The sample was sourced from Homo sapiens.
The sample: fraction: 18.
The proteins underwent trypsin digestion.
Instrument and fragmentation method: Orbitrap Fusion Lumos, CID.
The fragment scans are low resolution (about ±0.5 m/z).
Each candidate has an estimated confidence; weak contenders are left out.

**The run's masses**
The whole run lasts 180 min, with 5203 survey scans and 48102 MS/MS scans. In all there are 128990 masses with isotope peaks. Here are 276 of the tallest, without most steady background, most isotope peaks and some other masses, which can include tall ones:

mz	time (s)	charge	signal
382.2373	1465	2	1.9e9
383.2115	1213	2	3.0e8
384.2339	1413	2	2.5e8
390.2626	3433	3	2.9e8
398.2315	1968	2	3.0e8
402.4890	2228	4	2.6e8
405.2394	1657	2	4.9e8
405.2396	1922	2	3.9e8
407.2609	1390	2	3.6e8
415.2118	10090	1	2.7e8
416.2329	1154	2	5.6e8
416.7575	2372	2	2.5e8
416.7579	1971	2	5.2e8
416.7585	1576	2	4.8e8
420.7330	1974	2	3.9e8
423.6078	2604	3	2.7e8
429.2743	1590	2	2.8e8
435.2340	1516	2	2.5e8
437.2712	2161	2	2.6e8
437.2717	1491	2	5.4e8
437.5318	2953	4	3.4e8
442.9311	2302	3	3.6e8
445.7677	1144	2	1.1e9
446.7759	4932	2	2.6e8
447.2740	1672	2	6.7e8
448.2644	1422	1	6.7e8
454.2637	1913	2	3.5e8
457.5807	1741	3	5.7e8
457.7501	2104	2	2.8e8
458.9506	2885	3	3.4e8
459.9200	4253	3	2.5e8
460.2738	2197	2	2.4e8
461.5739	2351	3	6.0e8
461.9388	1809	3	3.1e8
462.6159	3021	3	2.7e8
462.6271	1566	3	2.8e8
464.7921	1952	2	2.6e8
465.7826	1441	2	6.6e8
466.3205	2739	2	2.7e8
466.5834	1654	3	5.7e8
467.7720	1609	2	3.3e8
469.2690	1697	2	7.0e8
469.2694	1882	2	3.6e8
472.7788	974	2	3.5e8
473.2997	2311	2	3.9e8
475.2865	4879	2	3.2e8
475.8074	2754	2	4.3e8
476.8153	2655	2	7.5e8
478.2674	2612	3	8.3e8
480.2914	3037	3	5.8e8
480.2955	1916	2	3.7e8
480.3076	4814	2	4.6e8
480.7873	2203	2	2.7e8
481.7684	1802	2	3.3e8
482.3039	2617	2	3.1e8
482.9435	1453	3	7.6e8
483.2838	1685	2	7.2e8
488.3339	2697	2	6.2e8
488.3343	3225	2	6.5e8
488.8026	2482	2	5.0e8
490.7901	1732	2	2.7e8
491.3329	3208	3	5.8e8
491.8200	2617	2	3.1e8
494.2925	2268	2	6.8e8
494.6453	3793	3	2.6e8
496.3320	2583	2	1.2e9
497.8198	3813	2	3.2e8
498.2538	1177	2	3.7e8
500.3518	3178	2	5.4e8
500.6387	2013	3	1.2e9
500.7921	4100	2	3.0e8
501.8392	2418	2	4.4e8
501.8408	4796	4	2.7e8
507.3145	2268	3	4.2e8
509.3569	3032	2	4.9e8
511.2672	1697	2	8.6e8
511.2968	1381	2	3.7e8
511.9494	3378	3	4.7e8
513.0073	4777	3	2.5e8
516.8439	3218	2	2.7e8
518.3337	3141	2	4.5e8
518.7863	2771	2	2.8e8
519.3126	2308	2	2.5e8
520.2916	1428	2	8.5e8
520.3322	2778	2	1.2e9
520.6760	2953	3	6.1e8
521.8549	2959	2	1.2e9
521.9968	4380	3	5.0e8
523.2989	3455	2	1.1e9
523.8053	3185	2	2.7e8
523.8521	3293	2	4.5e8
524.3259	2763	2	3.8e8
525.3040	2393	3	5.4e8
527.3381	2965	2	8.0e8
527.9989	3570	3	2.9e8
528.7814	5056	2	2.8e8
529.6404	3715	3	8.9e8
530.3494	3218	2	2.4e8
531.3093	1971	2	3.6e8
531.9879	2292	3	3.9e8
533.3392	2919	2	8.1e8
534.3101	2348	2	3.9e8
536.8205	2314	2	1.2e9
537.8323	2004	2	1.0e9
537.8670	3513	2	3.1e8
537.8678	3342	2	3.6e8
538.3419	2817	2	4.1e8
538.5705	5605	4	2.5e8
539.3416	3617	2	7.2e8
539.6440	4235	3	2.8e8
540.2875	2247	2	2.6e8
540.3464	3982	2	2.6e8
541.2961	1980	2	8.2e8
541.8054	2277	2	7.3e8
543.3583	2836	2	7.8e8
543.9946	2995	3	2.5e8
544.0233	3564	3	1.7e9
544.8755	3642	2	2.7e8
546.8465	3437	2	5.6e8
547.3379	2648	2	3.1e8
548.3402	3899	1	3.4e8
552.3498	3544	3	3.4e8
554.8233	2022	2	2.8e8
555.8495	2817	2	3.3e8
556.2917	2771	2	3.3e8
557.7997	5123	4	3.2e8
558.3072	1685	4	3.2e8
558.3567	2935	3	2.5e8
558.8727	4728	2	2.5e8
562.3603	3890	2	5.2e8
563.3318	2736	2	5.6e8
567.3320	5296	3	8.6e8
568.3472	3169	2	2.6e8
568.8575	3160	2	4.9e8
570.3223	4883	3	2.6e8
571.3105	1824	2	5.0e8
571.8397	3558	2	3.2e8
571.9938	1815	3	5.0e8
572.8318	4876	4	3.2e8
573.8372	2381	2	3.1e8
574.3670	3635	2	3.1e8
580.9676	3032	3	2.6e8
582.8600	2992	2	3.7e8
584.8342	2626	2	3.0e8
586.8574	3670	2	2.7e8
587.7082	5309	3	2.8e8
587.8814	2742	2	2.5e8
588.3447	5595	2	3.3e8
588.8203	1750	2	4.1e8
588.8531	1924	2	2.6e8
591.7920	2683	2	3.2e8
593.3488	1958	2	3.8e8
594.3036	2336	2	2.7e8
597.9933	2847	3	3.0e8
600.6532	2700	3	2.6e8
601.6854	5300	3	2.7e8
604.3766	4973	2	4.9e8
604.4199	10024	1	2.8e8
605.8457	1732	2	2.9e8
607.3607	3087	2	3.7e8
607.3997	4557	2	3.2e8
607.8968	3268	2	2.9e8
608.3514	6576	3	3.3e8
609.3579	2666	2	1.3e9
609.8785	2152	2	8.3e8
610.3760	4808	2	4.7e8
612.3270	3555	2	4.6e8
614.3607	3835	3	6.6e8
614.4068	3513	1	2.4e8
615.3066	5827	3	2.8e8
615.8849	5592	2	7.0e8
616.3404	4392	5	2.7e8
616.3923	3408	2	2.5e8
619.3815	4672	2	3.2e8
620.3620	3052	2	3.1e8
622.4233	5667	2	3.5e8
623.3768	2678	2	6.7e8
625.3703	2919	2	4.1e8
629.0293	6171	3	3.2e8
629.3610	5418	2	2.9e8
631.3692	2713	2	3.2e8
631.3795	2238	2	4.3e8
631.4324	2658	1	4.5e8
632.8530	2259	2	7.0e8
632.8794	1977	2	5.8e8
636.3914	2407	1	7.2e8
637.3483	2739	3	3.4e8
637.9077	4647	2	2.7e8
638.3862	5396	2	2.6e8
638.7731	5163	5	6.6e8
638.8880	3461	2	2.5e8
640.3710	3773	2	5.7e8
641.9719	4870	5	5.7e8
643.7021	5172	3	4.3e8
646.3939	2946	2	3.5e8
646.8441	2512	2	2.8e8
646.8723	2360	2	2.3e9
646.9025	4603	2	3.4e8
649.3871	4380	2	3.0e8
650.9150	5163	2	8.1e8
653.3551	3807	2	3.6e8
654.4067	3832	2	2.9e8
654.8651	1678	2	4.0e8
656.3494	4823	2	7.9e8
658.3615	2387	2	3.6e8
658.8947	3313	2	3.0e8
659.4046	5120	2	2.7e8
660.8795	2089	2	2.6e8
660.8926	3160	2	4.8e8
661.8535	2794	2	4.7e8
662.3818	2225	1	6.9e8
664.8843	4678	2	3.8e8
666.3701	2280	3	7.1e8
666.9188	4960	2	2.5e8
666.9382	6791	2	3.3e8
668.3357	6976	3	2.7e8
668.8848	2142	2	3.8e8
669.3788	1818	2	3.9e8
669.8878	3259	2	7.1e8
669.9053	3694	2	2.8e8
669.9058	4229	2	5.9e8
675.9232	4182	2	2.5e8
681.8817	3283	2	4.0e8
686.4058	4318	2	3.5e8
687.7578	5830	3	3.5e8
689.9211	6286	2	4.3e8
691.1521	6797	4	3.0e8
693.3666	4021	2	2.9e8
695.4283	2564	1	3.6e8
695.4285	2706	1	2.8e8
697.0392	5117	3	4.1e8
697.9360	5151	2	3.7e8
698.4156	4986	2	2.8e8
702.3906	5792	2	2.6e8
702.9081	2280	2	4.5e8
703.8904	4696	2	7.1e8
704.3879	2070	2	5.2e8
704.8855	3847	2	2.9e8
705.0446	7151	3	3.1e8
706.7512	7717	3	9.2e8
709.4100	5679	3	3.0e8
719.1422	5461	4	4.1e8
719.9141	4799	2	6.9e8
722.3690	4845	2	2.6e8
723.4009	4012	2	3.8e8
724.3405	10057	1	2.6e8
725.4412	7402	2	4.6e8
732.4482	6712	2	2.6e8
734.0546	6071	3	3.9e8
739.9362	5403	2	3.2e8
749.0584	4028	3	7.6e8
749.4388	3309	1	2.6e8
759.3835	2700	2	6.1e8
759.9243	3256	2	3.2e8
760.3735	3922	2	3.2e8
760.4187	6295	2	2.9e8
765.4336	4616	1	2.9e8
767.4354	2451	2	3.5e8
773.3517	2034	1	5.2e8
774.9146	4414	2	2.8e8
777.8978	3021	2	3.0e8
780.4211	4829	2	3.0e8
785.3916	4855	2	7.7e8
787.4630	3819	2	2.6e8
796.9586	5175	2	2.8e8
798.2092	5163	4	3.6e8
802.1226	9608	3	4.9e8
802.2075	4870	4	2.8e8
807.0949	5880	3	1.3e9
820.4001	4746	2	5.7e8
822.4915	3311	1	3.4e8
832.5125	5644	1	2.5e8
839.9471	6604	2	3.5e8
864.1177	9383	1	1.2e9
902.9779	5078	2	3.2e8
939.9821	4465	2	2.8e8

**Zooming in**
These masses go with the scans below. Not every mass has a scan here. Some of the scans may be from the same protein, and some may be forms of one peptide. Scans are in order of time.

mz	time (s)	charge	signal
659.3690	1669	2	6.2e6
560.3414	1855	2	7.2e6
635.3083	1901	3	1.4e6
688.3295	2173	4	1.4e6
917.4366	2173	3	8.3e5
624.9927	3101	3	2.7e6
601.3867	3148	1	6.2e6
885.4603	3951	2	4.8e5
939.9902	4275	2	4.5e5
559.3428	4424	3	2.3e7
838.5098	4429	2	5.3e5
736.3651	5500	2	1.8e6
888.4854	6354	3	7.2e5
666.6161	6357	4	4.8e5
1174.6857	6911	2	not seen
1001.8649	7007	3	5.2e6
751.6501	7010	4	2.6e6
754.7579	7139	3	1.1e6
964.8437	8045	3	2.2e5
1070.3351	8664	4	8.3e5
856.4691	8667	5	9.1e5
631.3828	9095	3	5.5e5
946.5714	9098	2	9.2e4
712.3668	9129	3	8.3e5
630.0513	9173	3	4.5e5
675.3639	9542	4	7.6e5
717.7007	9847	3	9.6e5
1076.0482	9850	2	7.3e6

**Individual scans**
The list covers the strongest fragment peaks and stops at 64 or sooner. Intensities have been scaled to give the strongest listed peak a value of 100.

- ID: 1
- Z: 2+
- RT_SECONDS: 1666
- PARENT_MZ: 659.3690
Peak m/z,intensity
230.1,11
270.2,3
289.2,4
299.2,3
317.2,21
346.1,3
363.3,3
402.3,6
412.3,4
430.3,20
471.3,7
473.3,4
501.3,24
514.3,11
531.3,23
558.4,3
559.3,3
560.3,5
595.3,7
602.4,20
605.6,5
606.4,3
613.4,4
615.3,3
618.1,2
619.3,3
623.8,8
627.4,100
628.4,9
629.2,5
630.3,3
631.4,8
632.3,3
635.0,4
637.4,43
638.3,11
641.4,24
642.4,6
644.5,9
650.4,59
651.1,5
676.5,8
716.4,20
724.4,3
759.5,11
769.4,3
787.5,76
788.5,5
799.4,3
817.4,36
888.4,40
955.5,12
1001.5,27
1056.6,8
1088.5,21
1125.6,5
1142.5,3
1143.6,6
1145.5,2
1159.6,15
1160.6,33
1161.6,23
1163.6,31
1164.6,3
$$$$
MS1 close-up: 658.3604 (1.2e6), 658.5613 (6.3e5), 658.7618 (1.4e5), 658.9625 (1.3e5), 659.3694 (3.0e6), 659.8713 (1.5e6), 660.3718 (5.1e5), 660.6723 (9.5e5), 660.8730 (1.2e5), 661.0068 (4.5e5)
Fragment assignments:
a1	289.2
b1	317.2
y3-NH3	346.1
y3	363.3
a2	402.3
b2-H2O	412.3
b2	430.3
a3	473.3
b3	501.3
y5-NH3	514.3
y5	531.3
b4	602.4
a5	631.4
b5-H2O	641.4
b5-H2O isotope	642.4
precursor-H2O++	650.4
y7	716.4
a6	759.5
b6-H2O	769.4
b6	787.5
b6 isotope	788.5
y8-H2O	799.4
y8	817.4
y9	888.4
b8	955.5
y10	1001.5
b9	1056.6
b10-H2O	1125.6
b10	1143.6
Top hit: (tmt)-SLATGQPATSR, 0.99

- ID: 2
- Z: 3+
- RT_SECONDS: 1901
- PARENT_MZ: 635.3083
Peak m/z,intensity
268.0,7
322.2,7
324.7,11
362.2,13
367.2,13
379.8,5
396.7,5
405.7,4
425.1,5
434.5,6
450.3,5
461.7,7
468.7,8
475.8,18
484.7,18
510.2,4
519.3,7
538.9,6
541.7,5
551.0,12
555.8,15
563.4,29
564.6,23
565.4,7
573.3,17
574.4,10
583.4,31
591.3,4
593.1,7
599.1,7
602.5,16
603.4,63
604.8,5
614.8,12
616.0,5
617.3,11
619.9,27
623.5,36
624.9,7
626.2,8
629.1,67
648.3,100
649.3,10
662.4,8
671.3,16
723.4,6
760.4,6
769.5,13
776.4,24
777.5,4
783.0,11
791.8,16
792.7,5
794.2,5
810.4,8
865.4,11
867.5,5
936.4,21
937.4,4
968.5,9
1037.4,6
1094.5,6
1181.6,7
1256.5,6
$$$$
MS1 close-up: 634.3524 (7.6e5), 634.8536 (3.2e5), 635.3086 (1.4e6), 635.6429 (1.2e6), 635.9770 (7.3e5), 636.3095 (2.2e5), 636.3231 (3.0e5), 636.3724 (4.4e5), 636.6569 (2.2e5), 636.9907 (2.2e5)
Fragment assignments:
y2	322.2
y5++	324.7
b4++	362.2
b1	367.2
b5++	405.7
y3	450.3
y7++	468.7
b7-H2O++	475.8
b7++	484.7
y8-H2O++	510.2
y8++	519.3
b8-H2O++	555.8
b3	563.4
y10++	591.3
b9-H2O++	619.9
b9++	629.1
y5	648.3
y5 isotope	649.3
y11-H2O++	662.4
y11++	671.3
b4	723.4
y13-H2O++	760.4
y13++	769.5
y6	776.4
y6 isotope	777.5
b12-H2O++	783.0
b12++	791.8
b5	810.4
b13++	865.4
b6	867.5
y7	936.4
y7 isotope	937.4
b7	968.5
y8	1037.4
y9	1094.5
y10	1181.6
b9	1256.5
Top hit: (tmt)-HPVC(cam)SGTC(cam)QPTQFR, 0.99

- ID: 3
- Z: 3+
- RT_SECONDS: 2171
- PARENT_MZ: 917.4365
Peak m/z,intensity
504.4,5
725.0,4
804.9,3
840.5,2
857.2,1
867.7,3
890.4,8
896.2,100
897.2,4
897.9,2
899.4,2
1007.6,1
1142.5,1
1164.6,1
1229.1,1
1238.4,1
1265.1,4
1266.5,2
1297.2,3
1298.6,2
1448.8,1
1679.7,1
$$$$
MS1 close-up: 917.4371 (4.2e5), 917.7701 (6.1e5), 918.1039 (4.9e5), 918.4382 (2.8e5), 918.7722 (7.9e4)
Fragment assignments:
y4++	504.4
y8++	725.0
y9++	804.9
y4	1007.6
b7	1142.5
y8	1448.8
Top hit: (tmt)-ENC(cam)M(ox)YQAC(cam)PTQDC(cam)NK(tmt)K(tmt), 0.90

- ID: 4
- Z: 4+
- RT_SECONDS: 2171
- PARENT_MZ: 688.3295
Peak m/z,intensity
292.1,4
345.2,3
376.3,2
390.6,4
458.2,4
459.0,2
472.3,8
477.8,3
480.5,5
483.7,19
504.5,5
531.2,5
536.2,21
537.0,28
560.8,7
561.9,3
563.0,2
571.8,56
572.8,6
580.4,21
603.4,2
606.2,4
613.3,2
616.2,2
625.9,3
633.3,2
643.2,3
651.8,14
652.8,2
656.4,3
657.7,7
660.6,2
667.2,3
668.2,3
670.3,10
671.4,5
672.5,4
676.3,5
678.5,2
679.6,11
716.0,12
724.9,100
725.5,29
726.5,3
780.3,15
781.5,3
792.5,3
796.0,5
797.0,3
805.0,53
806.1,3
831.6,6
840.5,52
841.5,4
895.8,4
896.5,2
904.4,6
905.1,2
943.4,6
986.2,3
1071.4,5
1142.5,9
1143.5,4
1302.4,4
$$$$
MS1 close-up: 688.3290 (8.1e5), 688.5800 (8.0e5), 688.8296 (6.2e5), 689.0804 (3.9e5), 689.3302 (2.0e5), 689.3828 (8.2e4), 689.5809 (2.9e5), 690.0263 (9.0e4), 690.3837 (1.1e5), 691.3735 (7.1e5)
Same neutral mass as scan 3, in a different charge state and at about the same time. Recurring here: that scan's b7, y8++ and y9++.
Fragment assignments:
y1	376.3
b5++	472.3
y8+++	483.7
b6++	536.2
y9+++	537.0
b7++	571.8
b3	633.3
b8++	651.8
y8-H2O++	716.0
y8++	724.9
b4	780.3
b4 isotope	781.5
y9++	805.0
y10++	840.5
y11++	904.4
b5	943.4
y12++	986.2
b6	1071.4
b7	1142.5
b7 isotope	1143.5
b8	1302.4
Top hit: (tmt)-ENC(cam)M(ox)YQAC(cam)PTQDC(cam)NK(tmt)K(tmt), 0.99

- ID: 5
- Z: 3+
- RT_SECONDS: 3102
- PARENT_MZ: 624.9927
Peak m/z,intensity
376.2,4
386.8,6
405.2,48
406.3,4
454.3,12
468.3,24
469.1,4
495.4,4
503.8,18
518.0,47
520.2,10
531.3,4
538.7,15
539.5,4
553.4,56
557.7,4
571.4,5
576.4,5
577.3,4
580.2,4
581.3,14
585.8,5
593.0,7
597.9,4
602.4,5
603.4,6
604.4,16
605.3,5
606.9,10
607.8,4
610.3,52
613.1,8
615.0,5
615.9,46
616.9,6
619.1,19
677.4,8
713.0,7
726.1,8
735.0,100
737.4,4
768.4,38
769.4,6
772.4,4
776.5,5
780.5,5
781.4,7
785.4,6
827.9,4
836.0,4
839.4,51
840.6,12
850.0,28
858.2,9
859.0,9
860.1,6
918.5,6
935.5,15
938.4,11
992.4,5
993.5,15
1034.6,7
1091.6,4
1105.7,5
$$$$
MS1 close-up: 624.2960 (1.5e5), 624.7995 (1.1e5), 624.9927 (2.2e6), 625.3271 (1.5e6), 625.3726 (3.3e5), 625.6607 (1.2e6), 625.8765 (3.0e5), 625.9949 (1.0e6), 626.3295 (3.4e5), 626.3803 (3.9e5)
Fragment assignments:
y3	405.2
y3 isotope	406.3
b6++	468.3
b7++	518.0
y4	520.2
b8++	553.4
b3-NH3	571.4
precursor-H2O+++	619.1
b10++	677.4
b11-H2O++	726.1
b11++	735.0
y6	768.4
y6 isotope	769.4
b5	772.4
b12++	785.4
y7	839.4
y7 isotope	840.6
b13++	850.0
b6-NH3	918.5
b6	935.5
y8	938.4
b7	1034.6
b8	1105.7
Top hit: (tmt)-RTTPSYVAFTDTER, 0.99

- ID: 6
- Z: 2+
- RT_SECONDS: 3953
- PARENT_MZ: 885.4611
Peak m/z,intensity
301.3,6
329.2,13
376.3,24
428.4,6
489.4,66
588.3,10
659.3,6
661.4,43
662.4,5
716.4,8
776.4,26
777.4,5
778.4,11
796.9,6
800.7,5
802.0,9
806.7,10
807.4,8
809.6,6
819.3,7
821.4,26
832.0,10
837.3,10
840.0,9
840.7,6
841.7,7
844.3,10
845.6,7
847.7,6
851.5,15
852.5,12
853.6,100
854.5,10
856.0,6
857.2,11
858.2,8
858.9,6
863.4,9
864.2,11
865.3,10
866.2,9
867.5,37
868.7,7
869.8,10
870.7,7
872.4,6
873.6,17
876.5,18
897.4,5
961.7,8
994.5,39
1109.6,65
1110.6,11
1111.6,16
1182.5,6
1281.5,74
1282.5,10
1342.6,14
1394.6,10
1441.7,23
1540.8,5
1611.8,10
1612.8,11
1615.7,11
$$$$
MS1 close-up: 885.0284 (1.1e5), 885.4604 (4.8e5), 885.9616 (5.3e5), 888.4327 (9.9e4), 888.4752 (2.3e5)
Fragment assignments:
a1	301.3
b1	329.2
y1	376.3
b2	428.4
y2	489.4
b3	588.3
b4	659.3
y4	661.4
y4 isotope	662.4
b5	716.4
y5	776.4
y5 isotope	777.4
a6	851.5
precursor-H2O++	876.5
b7	994.5
b8	1109.6
b8 isotope	1110.6
y8	1111.6
y9	1182.5
b10	1281.5
b10 isotope	1282.5
y10	1342.6
b11	1394.6
y11	1441.7
Top hit: (tmt)-VVC(cam)AGYDN(deam)GDIK(tmt), 0.99

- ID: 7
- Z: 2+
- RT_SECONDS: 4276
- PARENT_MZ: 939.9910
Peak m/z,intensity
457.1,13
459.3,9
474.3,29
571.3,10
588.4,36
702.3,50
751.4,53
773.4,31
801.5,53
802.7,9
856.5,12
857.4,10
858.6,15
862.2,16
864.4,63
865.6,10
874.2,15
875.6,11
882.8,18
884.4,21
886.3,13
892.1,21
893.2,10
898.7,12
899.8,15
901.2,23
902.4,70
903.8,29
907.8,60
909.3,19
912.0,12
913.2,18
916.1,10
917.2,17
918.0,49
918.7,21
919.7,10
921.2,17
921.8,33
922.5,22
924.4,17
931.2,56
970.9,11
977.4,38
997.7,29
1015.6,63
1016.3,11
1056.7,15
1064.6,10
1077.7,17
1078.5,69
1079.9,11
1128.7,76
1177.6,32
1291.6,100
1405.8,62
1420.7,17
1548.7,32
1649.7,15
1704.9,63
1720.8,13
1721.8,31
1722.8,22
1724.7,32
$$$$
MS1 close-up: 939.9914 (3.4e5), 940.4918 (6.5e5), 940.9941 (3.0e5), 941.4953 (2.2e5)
Fragment assignments:
y4-NH3	457.1
b2	459.3
y4	474.3
b3-NH3	571.3
b3 or y5	588.4
b4	702.3
y6	751.4
a5	773.4
b5	801.5
y7	864.4
y7 isotope	865.6
b6-H2O	884.4
b6	902.4
precursor-H2O++	931.2
y8	977.4
b7	1015.6
y9	1078.5
b8	1128.7
y10	1177.6
y11	1291.6
b10	1405.8
y12	1420.7
y13	1548.7
b13	1704.9
Top hit: (tmt)-TQENVTLIYNPSDR, 0.99

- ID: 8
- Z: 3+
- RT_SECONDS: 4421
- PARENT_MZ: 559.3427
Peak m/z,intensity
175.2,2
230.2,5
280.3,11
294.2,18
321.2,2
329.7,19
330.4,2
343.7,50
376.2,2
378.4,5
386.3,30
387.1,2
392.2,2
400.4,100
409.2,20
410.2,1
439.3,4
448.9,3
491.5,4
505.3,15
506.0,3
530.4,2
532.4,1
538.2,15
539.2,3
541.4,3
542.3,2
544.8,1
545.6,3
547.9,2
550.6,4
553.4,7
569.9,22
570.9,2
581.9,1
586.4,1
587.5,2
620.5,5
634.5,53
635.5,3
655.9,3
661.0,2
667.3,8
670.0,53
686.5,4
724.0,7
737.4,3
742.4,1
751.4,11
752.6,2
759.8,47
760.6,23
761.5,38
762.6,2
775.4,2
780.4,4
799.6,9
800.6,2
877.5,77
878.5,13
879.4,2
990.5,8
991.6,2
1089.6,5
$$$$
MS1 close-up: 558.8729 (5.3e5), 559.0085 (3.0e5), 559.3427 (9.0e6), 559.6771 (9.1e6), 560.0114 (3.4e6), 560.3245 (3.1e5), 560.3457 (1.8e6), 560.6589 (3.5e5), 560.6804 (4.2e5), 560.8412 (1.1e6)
Fragment assignments:
b1++	294.2
y2-NH3	321.2
b2++	343.7
b3++	400.4
y3	409.2
y3 isotope	410.2
y7++	439.3
b4++	448.9
b5++	505.3
y4	538.2
y4 isotope	539.2
precursor-H2O+++	553.4
b6++	569.9
b7++	634.5
y5	667.3
b8++	670.0
b2	686.5
b9++	751.4
y6	780.4
b3	799.6
b3 isotope	800.6
y7	877.5
y7 isotope	878.5
y8	990.5
y8 isotope	991.6
y9	1089.6
Top hit: (tmt)-K(tmt)VLPLEEAYR, 0.99

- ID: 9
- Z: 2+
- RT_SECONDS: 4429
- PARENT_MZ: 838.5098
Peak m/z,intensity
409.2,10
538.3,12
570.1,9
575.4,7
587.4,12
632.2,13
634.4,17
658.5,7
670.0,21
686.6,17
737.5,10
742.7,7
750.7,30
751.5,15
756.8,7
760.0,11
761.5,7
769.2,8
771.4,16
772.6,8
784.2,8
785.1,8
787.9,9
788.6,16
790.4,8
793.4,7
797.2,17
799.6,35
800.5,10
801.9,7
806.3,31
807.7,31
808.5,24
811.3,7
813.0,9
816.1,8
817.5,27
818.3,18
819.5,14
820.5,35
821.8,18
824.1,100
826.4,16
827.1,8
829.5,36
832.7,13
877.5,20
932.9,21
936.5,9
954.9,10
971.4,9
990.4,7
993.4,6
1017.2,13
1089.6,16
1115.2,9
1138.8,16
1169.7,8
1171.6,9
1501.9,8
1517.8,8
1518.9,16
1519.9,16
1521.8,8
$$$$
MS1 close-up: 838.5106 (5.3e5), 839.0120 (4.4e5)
The same neutral mass as scan 8, in a different charge state and at about the same time. The peaks in common include that scan's b6++, b7++, b8++, y3, y4, y7, y8 and y9.
Fragment assignments:
y3	409.2
y4	538.3
b6++	570.1
b1	587.4
b7++	634.4
a2	658.5
b8++	670.0
b2	686.6
b3	799.6
b3 isotope	800.5
precursor-H2O++	829.5
y7	877.5
y8	990.4
y9	1089.6
b6	1138.8
b9	1501.9
Top hit: (tmt)-K(tmt)VLPLEEAYR, 0.99

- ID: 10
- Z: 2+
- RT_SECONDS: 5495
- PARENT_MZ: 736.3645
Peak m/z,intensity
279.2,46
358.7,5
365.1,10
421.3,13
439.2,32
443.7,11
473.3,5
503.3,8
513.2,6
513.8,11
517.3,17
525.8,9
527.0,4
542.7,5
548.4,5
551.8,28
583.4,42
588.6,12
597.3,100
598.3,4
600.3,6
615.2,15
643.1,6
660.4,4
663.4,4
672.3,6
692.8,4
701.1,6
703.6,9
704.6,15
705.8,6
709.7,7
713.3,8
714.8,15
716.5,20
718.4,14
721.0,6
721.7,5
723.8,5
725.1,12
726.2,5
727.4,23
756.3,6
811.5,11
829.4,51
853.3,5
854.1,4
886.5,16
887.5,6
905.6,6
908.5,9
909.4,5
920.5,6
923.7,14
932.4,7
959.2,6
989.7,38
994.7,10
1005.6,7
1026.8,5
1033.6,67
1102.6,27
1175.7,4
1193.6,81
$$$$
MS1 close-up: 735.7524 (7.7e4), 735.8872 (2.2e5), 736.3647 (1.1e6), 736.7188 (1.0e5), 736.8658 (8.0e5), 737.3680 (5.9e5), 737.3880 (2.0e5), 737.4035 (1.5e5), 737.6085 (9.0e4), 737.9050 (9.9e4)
Fragment assignments:
y2	279.2
y3	439.2
b7++	517.3
b3-H2O or b8++	597.3
b3	615.2
b4	716.5
precursor-H2O++	727.4
y6	756.3
b5-H2O	811.5
b5	829.4
b6	886.5
b6 isotope	887.5
a7	1005.6
b7	1033.6
b8-H2O	1175.7
b8	1193.6
Top hit: (tmt)-TFHTIGFC(cam)PY, 0.99

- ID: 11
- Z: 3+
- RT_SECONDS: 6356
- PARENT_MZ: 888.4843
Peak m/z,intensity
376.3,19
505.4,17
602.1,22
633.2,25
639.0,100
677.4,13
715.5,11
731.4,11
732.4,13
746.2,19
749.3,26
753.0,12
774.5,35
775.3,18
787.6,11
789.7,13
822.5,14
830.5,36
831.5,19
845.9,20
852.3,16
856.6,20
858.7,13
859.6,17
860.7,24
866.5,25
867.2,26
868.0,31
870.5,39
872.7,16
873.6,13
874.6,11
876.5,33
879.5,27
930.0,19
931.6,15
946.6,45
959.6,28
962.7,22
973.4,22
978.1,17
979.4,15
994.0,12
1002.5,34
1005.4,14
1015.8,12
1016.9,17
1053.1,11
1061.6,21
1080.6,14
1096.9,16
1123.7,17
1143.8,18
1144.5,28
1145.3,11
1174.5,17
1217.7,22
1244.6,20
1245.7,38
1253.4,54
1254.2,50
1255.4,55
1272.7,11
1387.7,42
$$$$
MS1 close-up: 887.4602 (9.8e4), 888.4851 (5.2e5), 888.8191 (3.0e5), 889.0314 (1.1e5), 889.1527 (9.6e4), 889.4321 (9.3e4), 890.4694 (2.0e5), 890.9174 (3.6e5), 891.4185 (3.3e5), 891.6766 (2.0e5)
Fragment assignments:
y1	376.3
y2	505.4
b3	633.2
y7++	639.0
y4	677.4
b4	746.2
y9++	753.0
y10++	845.9
b5	859.6
b11++	930.0
y12++	959.6
b6	973.4
b12++	994.0
y14++ or b14++	1080.6
b15++	1144.5
b8	1272.7
b9	1387.7
Top hit: (tmt)-C(cam)NEIINWLDK(tmt)NQTAEK(tmt), 0.99

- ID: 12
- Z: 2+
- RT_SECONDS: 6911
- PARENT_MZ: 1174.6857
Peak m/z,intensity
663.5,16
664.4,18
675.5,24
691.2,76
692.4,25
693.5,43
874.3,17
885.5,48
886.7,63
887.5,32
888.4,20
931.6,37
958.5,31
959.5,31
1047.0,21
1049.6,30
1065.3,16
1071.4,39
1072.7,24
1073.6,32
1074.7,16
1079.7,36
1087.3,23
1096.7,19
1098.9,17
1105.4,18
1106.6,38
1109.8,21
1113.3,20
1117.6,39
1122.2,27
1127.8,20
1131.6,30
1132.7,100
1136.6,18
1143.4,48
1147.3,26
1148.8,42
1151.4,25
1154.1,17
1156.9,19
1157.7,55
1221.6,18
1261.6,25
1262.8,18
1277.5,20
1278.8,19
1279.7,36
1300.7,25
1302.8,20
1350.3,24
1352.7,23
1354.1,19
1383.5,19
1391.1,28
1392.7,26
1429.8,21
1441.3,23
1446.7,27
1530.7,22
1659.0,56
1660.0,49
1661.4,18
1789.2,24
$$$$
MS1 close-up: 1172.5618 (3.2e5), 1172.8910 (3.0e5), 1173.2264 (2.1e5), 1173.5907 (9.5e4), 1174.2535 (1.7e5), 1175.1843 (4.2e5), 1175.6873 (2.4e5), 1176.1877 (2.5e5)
Fragment assignments:
a4	663.5
y4	675.5
b4	691.2
b4 isotope	692.4
y6	885.5
b7	958.5
b8	1071.4
y9	1277.5
b10	1300.7
b11-NH3	1446.7
Top hit: (ac)-AGYK(tmt)PVAIQTYPILGEK(tmt), 0.90

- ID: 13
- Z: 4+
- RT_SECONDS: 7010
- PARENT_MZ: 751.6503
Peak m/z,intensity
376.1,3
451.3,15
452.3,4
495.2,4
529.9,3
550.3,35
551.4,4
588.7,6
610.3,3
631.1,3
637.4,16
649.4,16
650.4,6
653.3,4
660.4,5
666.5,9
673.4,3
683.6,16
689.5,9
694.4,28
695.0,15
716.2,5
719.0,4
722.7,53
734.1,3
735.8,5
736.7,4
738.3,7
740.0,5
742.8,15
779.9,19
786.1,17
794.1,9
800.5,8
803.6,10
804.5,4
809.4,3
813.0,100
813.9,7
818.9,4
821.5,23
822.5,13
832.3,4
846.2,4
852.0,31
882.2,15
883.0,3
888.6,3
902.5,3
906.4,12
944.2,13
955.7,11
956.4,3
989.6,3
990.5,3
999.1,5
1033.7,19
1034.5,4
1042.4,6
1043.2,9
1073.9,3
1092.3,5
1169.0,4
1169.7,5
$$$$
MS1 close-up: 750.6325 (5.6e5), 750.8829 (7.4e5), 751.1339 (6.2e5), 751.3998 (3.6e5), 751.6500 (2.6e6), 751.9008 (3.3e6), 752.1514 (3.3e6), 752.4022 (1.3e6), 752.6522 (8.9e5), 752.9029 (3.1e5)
Fragment assignments:
y3	451.3
y3 isotope	452.3
y4	550.3
y4 isotope	551.4
y5	649.4
y5 isotope	650.4
b4	673.4
b10++	742.8
y7-H2O	803.6
y7	821.5
y7 isotope	822.5
b12++	882.2
y8-H2O	902.5
b13++	955.7
y9-H2O	989.6
b14++	999.1
b15-H2O++	1033.7
Top hit: (tmt)-SENLGQGDK(tmt)PDYFSSVATVVYLR, 0.99

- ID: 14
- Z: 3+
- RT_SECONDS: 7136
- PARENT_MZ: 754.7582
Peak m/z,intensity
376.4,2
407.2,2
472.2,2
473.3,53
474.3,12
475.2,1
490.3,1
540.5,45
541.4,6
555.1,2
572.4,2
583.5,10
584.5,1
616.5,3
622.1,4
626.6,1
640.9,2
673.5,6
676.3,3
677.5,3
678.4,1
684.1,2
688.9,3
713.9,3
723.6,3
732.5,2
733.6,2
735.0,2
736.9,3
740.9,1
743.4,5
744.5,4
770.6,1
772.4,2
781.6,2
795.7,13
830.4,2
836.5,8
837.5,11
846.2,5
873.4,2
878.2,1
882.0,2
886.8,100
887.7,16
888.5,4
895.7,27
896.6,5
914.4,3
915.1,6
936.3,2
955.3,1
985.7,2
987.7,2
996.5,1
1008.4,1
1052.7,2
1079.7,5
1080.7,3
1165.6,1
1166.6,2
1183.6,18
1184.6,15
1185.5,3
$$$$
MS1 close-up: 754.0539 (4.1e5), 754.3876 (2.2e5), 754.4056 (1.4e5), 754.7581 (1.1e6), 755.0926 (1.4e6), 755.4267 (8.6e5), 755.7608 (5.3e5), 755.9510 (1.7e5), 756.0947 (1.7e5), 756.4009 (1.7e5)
Fragment assignments:
y2	473.3
y2 isotope	474.3
y8++	540.5
b8-H2O++	583.5
y9++	622.1
b9++	640.9
y4	673.5
b4	676.3
y11++	713.9
b11-H2O++	736.9
y5	772.4
b12++	795.7
b5	836.5
b13++	846.2
b14-H2O++	886.8
b14++	895.7
y8	1079.7
y8 isotope	1080.7
b8	1183.6
b8 isotope	1184.6
Top hit: (tmt)-EFAVC(cam)PSYPPIVTVPK(tmt), 0.99

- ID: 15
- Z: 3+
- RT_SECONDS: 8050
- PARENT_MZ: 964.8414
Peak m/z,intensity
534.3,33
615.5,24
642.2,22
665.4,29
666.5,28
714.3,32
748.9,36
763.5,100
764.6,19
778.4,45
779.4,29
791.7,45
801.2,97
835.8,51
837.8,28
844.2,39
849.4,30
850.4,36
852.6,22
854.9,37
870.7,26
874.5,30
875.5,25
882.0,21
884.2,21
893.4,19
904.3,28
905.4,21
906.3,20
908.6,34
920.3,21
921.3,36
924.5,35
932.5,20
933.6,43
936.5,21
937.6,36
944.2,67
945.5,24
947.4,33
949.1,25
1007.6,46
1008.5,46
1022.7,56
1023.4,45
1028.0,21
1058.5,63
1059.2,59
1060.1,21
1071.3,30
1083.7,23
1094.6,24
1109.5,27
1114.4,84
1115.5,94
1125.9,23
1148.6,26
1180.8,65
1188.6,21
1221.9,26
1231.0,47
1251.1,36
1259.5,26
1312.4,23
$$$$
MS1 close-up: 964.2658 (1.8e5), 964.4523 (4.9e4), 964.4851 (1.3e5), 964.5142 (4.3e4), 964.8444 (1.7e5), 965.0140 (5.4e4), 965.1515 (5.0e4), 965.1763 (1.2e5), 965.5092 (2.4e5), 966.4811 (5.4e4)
Fragment assignments:
y3	534.3
y4	665.4
y11++	714.3
y5	778.4
y5 isotope	779.4
b10++	791.7
y6	849.4
b4	933.6
y7-NH3	945.5
b14++	1022.7
b15++	1058.5
y8	1109.5
b16++	1114.4
b18-H2O++	1221.9
b18++	1231.0
b19++	1259.5
Top hit: (tmt)-K(tmt)ADC(cam)TITM(ox)ADSDFLALMTGK(tmt), 0.99

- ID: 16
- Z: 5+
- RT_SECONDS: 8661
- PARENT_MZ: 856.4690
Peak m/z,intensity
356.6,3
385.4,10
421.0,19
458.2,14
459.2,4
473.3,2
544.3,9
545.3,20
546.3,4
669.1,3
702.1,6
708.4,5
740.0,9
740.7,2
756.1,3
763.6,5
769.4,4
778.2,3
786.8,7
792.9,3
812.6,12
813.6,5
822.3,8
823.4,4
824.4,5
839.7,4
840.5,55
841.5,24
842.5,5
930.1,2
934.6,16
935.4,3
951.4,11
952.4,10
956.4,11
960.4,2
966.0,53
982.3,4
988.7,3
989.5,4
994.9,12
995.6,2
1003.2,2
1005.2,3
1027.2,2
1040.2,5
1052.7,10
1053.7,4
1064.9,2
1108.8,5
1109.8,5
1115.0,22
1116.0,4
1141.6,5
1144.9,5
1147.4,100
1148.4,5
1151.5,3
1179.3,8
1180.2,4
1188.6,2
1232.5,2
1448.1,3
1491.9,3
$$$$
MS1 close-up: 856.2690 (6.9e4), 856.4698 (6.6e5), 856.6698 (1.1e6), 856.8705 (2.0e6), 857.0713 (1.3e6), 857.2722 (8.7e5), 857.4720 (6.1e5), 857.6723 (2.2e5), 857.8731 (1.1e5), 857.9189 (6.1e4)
Fragment assignments:
b7++	385.4
b8++	421.0
y4	458.2
y4 isotope	459.2
b3	473.3
b4	544.3
y5	545.3
y5 isotope	546.3
y6	708.4
b7	769.4
y7	822.3
y7 isotope	823.4
b8	840.5
b8 isotope	841.5
y8	951.4
y28+++	1115.0
y29+++	1147.4
y10	1151.5
Top hit: (tmt)-ATAAPAGAPPQPQDLEFTK(tmt)LPNGLVIASLENYSPVSR, 0.90

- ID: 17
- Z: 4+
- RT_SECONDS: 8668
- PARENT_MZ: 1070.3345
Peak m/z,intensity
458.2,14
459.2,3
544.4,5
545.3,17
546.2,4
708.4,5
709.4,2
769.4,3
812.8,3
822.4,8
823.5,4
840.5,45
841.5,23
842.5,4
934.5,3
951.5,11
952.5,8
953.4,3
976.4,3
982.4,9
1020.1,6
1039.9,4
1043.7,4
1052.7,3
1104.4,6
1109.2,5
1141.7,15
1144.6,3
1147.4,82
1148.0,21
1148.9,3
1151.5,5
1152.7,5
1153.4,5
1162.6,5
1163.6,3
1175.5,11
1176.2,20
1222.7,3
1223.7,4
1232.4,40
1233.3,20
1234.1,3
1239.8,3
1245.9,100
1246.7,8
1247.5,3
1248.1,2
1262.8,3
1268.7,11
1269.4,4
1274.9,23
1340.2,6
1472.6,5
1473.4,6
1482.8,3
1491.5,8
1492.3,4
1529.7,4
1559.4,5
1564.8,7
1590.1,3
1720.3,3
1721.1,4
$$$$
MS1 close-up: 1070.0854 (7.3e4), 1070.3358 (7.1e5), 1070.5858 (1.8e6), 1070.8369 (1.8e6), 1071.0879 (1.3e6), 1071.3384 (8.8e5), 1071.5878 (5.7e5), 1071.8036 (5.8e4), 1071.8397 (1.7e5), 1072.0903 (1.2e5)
Same neutral mass as scan 16, in a different charge state and at about the same time. Shared peaks include scan 16's b8, y4, y5, y6, y7, y8, y10 and y29+++.
Fragment assignments:
y4	458.2
y4 isotope	459.2
b4	544.4
y5	545.3
y5 isotope	546.2
y6	708.4
y6 isotope	709.4
b7	769.4
y7	822.4
y7 isotope	823.5
b8	840.5
b8 isotope	841.5
y8-NH3	934.5
y8	951.5
y8 isotope	952.5
b11-H2O	1144.6
y29+++	1147.4
y10	1151.5
y10 isotope	1152.7
b11	1162.6
b11 isotope	1163.6
b19++	1175.5
y11	1222.7
b20++	1232.4
y33+++	1245.9
Top hit: (tmt)-ATAAPAGAPPQPQDLEFTK(tmt)LPNGLVIASLENYSPVSR, 0.90

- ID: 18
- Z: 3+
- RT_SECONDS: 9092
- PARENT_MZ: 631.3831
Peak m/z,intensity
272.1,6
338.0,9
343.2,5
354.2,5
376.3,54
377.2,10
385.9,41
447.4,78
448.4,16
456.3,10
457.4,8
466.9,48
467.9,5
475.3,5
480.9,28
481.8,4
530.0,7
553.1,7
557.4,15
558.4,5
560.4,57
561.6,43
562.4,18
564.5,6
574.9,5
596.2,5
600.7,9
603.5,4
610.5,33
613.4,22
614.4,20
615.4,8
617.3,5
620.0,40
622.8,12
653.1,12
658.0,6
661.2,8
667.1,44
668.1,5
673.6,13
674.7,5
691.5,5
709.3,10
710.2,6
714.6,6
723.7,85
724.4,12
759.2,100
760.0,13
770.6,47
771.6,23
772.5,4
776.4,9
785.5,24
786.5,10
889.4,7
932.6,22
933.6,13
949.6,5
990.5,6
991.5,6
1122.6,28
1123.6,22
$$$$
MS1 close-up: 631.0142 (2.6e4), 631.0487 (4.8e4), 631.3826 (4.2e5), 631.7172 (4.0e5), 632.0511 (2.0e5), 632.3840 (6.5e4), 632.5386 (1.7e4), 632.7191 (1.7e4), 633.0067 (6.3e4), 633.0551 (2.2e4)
Fragment assignments:
b1	343.2
y1	376.3
y1 isotope	377.2
y5++	385.9
y2	447.4
y2 isotope	448.4
b2	456.3
b6++	466.9
y6++	480.9
b3	557.4
b3 isotope	558.4
y3	560.4
b7++	561.6
b8++	610.5
b9-H2O++	658.0
b9++	667.1
y4	673.6
y4 isotope	674.7
b10-H2O++	714.6
b10++	723.7
b11++	759.2
y5	770.6
y5 isotope	771.6
b5	785.5
b5 isotope	786.5
b6	932.6
b6 isotope	933.6
b7	1122.6
b7 isotope	1123.6
Top hit: (tmt)-ILTDIM(ox)W(kyn)PIIAK(tmt), 0.90

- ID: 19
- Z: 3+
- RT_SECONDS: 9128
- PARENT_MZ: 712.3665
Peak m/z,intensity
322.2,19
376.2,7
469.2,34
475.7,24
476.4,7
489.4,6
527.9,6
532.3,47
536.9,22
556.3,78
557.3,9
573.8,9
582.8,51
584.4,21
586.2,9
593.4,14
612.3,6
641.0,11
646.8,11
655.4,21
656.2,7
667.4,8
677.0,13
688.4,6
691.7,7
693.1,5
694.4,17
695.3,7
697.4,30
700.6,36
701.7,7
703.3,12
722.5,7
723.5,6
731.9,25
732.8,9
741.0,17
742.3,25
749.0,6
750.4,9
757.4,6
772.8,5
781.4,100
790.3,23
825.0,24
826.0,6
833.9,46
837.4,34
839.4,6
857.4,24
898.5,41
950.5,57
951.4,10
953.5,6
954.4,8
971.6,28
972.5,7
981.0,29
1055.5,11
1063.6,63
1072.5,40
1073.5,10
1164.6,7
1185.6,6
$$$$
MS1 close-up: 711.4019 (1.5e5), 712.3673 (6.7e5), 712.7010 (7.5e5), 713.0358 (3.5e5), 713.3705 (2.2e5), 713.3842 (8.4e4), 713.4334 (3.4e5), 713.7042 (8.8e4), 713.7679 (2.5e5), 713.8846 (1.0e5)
Fragment assignments:
y2	322.2
y3	469.2
y9-H2O++	527.9
b7++	532.3
y9++	536.9
y4	556.3
y4 isotope	557.3
b8-H2O++	573.8
b8++	582.8
y10-H2O++	584.4
a3 or y10++	593.4
y11-H2O++	641.0
y5	655.4
y5 isotope	656.2
b10-H2O++	688.4
a4	694.4
b10++	697.4
b4	722.5
b11-H2O++	731.9
b11++	741.0
y6	742.3
y13-H2O++	749.0
b12-H2O++	781.4
b12++	790.3
b13-H2O++	825.0
b13++	833.9
b5	837.4
y7-H2O	839.4
y7	857.4
b14-H2O++	898.5
b6	950.5
b6 isotope	951.4
y8-H2O	953.5
y8	971.6
y8 isotope	972.5
b15++	981.0
y9-NH3	1055.5
b7	1063.6
y9	1072.5
y9 isotope	1073.5
b8	1164.6
y10	1185.6
Top hit: (tmt)-DYLTDLITNDSVSFFR, 0.99

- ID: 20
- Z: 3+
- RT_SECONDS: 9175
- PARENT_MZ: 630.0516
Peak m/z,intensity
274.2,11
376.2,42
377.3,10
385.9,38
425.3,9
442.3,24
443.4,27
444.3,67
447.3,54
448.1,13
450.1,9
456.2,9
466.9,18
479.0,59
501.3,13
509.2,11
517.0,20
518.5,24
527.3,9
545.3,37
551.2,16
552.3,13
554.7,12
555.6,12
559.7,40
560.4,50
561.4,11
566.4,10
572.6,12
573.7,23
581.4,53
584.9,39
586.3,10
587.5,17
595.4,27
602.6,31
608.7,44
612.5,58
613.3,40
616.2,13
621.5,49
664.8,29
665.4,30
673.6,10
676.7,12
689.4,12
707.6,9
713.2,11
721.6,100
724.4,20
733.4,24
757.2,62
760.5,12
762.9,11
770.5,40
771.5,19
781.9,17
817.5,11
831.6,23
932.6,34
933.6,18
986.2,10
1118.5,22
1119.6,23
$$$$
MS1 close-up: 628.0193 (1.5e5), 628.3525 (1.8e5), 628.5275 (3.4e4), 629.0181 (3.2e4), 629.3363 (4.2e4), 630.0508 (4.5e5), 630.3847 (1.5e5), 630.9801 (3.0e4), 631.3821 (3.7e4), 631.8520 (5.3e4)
Compared with scan 18, the neutral mass is about 3.99 Da lighter. Shared peaks include that scan's b6, b6++, y1, y2, y3, y4, y5 and y5++. Shifted by that mass, divided by the ion's charge: scan 18's b7 to 1118.5, b7++ to 559.7, b9++ to 664.8, b10++ to 721.6, b11++ to 757.2.
Fragment assignments:
y1	376.2
y1 isotope	377.3
y5++	385.9
y2	447.3
y2 isotope	448.1
b6++	466.9
y6++	479.0
b7++	559.7
y3	560.4
y3 isotope	561.4
y8++ or b8++	608.7
b9++	664.8
y4	673.6
b10++	721.6
b11++	757.2
y5	770.5
y5 isotope	771.5
b6	932.6
b6 isotope	933.6
b7	1118.5
Top hit: (tmt)-ILTDIM(ox)WPIIAK(tmt), 0.99

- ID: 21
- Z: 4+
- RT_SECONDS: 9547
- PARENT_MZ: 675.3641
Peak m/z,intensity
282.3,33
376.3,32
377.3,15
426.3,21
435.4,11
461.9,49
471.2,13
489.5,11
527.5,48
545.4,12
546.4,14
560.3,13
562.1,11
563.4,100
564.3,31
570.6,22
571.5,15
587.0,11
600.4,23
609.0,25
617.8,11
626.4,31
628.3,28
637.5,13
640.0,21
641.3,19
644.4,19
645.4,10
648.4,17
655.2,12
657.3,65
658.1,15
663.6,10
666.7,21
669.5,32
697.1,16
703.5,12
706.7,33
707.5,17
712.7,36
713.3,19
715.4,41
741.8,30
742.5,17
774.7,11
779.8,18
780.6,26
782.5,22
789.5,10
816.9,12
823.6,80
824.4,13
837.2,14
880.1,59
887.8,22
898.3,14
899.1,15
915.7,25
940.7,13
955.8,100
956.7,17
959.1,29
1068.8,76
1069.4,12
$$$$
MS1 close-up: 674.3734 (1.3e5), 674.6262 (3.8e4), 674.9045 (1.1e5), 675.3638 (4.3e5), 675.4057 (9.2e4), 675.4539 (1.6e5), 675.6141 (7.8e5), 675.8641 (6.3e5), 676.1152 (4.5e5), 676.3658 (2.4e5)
Fragment assignments:
y5++	282.3
y5-NH3	546.4
y5	563.4
y5 isotope	564.3
b4	570.6
y10++	609.0
y11++	644.4
b5	669.5
b13++	706.7
y13++	715.4
b14++	741.8
y14++	779.8
b6	782.5
y15++	823.6
y16++	880.1
b16++	887.8
y17++	915.7
b8	940.7
y18++	959.1
b19++	1068.8
Top hit: (tmt)-ILGGVISAISEAAAQYNPEPPPPR with a sodium ion in place of a proton (+21.982 Da); the site is not settled, 0.40 / other, 0.60

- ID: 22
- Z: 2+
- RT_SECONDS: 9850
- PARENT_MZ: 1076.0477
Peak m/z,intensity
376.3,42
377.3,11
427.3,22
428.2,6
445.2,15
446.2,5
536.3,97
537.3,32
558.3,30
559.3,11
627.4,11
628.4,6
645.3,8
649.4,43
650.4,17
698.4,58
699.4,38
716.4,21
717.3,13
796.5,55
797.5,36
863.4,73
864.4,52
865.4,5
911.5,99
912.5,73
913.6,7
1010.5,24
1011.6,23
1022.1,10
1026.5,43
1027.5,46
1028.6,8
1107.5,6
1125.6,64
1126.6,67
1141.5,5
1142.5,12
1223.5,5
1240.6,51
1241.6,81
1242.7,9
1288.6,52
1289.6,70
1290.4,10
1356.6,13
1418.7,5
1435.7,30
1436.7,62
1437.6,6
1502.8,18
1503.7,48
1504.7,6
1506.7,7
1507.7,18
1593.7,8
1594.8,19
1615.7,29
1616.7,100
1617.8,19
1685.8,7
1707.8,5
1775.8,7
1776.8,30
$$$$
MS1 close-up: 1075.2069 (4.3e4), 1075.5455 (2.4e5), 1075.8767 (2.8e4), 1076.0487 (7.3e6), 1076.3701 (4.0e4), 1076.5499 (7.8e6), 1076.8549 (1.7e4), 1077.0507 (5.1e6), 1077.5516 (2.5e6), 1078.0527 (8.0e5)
Fragment assignments:
y1	376.3
y1 isotope	377.3
b4-H2O	427.3
b4	445.2
b4 isotope	446.2
y2	536.3
y2 isotope	537.3
b5	558.3
b5 isotope	559.3
b6-H2O	627.4
b6-H2O isotope	628.4
b6	645.3
y3	649.4
y3 isotope	650.4
b7-H2O	698.4
b7	716.4
b7 isotope	717.3
y4	796.5
y4 isotope	797.5
b8	863.4
b8 isotope	864.4
y5	911.5
y5 isotope	912.5
y6	1010.5
b9	1026.5
y7-H2O	1107.5
y7	1125.6
b10	1141.5
b11-NH3	1223.5
b11	1240.6
y8	1288.6
y9-NH3	1418.7
y9	1435.7
b13	1502.8
y10	1506.7
y11	1593.7
b14	1615.7
b15	1775.8
Top hit: (ac)-STTLLSAFYDVDFLC(cam)K(tmt), 0.99

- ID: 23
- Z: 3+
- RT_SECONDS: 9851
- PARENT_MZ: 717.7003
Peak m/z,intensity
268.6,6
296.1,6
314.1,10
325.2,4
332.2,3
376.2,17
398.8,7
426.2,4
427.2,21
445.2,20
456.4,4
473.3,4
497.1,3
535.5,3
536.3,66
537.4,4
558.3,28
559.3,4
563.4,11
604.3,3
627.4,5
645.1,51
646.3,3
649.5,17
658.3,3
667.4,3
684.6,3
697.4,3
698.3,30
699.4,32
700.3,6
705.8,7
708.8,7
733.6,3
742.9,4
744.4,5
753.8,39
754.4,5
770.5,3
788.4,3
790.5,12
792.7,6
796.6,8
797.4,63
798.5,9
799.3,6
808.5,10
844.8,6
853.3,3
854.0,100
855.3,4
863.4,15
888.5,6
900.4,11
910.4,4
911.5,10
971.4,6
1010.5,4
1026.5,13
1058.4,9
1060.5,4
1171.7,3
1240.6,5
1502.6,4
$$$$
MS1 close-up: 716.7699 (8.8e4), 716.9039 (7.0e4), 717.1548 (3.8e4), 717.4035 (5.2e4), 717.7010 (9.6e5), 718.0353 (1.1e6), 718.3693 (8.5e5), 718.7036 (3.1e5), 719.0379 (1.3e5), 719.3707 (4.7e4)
The same neutral mass as scan 22, at another charge and at about the same time. The peaks in common include scan 22's b11, b13, y1, y2, y3, y4, y5 and y6.
Fragment assignments:
y2++	268.6
b3-H2O	314.1
y3++	325.2
b3	332.2
y1	376.2
y4++	398.8
b4-H2O	427.2
b4	445.2
y5++	456.4
y2	536.3
y2 isotope	537.4
b5	558.3
b5 isotope	559.3
y7++	563.4
b6-H2O	627.4
y8++	645.1
y3	649.5
b7-H2O	698.3
b13-H2O++	742.9
y10++	753.8
y11-H2O++	788.4
y4	796.6
y11++	797.4
b14++	808.5
y12++	854.0
b8	863.4
b15++	888.5
y13++	910.4
y5	911.5
y6	1010.5
b9	1026.5
b11	1240.6
b13	1502.6
Top hit: (ac)-STTLLSAFYDVDFLC(cam)K(tmt), 0.99

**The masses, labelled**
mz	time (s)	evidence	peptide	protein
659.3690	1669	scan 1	(tmt)-SLATGQPATSR	PRR12
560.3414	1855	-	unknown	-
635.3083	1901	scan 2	(tmt)-HPVC(cam)SGTC(cam)QPTQFR	SPINT1
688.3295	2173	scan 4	(tmt)-ENC(cam)M(ox)YQAC(cam)PTQDC(cam)NK(tmt)K(tmt)	RPA1
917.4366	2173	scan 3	(tmt)-ENC(cam)M(ox)YQAC(cam)PTQDC(cam)NK(tmt)K(tmt)	RPA1
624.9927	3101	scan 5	(tmt)-RTTPSYVAFTDTER	HSPA8 (or a close relative)
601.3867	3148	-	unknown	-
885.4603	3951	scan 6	(tmt)-VVC(cam)AGYDN(deam)GDIK(tmt)	DNAAF10
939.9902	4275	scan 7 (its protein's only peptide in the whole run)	(tmt)-TQENVTLIYNPSDR	CEP192 (rests on one peptide)
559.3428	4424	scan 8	(tmt)-K(tmt)VLPLEEAYR	EHD4
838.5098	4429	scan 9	(tmt)-K(tmt)VLPLEEAYR	EHD4
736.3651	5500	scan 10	(tmt)-TFHTIGFC(cam)PY	ZFP36L2 (or a close relative)
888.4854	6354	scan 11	(tmt)-C(cam)NEIINWLDK(tmt)NQTAEK(tmt)	HSPA8
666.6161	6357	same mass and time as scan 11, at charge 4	(tmt)-C(cam)NEIINWLDK(tmt)NQTAEK(tmt)	HSPA8
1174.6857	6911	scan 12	(ac)-AGYK(tmt)PVAIQTYPILGEK(tmt)	UTP15
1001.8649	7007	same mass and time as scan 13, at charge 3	(tmt)-SENLGQGDK(tmt)PDYFSSVATVVYLR	RPA1
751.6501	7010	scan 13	(tmt)-SENLGQGDK(tmt)PDYFSSVATVVYLR	RPA1
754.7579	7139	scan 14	(tmt)-EFAVC(cam)PSYPPIVTVPK(tmt)	MTMR9
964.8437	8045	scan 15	(tmt)-K(tmt)ADC(cam)TITM(ox)ADSDFLALMTGK(tmt)	SCP2
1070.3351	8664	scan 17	(tmt)-ATAAPAGAPPQPQDLEFTK(tmt)LPNGLVIASLENYSPVSR	UQCRC2
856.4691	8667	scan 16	(tmt)-ATAAPAGAPPQPQDLEFTK(tmt)LPNGLVIASLENYSPVSR	UQCRC2
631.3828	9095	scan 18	(tmt)-ILTDIM(ox)W(kyn)PIIAK(tmt)	COASY
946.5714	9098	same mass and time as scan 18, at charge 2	(tmt)-ILTDIM(ox)W(kyn)PIIAK(tmt)	COASY
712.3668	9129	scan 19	(tmt)-DYLTDLITNDSVSFFR	SULF2
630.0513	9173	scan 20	(tmt)-ILTDIM(ox)WPIIAK(tmt)	COASY
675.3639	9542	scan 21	(tmt)-ILGGVISAISEAAAQYNPEPPPPR and a sodium ion in place of a proton (+21.982 Da), position not fixed by the fragments (only a guess)	CAPNS1, if the peptide is right
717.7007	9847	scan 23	(ac)-STTLLSAFYDVDFLC(cam)K(tmt)	ZFP36L2
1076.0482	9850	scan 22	(ac)-STTLLSAFYDVDFLC(cam)K(tmt)	ZFP36L2

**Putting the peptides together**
- Scans 3, 4 and 13: 2 peptides of Replication protein A 70 kDa DNA-binding subunit (RPA1, P27694). These scans cover residues 450-472 and 474-489 of its 616 residues.
- Scans 5 and 11: 2 peptides of Heat shock cognate 71 kDa protein (HSPA8, P11142). These scans cover residues 36-49 and 574-589 of its 646 residues. 1 of the peptides could also come from a close relative.
- Scans 10, 22 and 23: 2 peptides of mRNA decay activator protein ZFP36L2 (ZFP36L2, P47974). These scans cover residues 2-17 and 199-208 of its 494 residues. 1 of the peptides could also come from a close relative.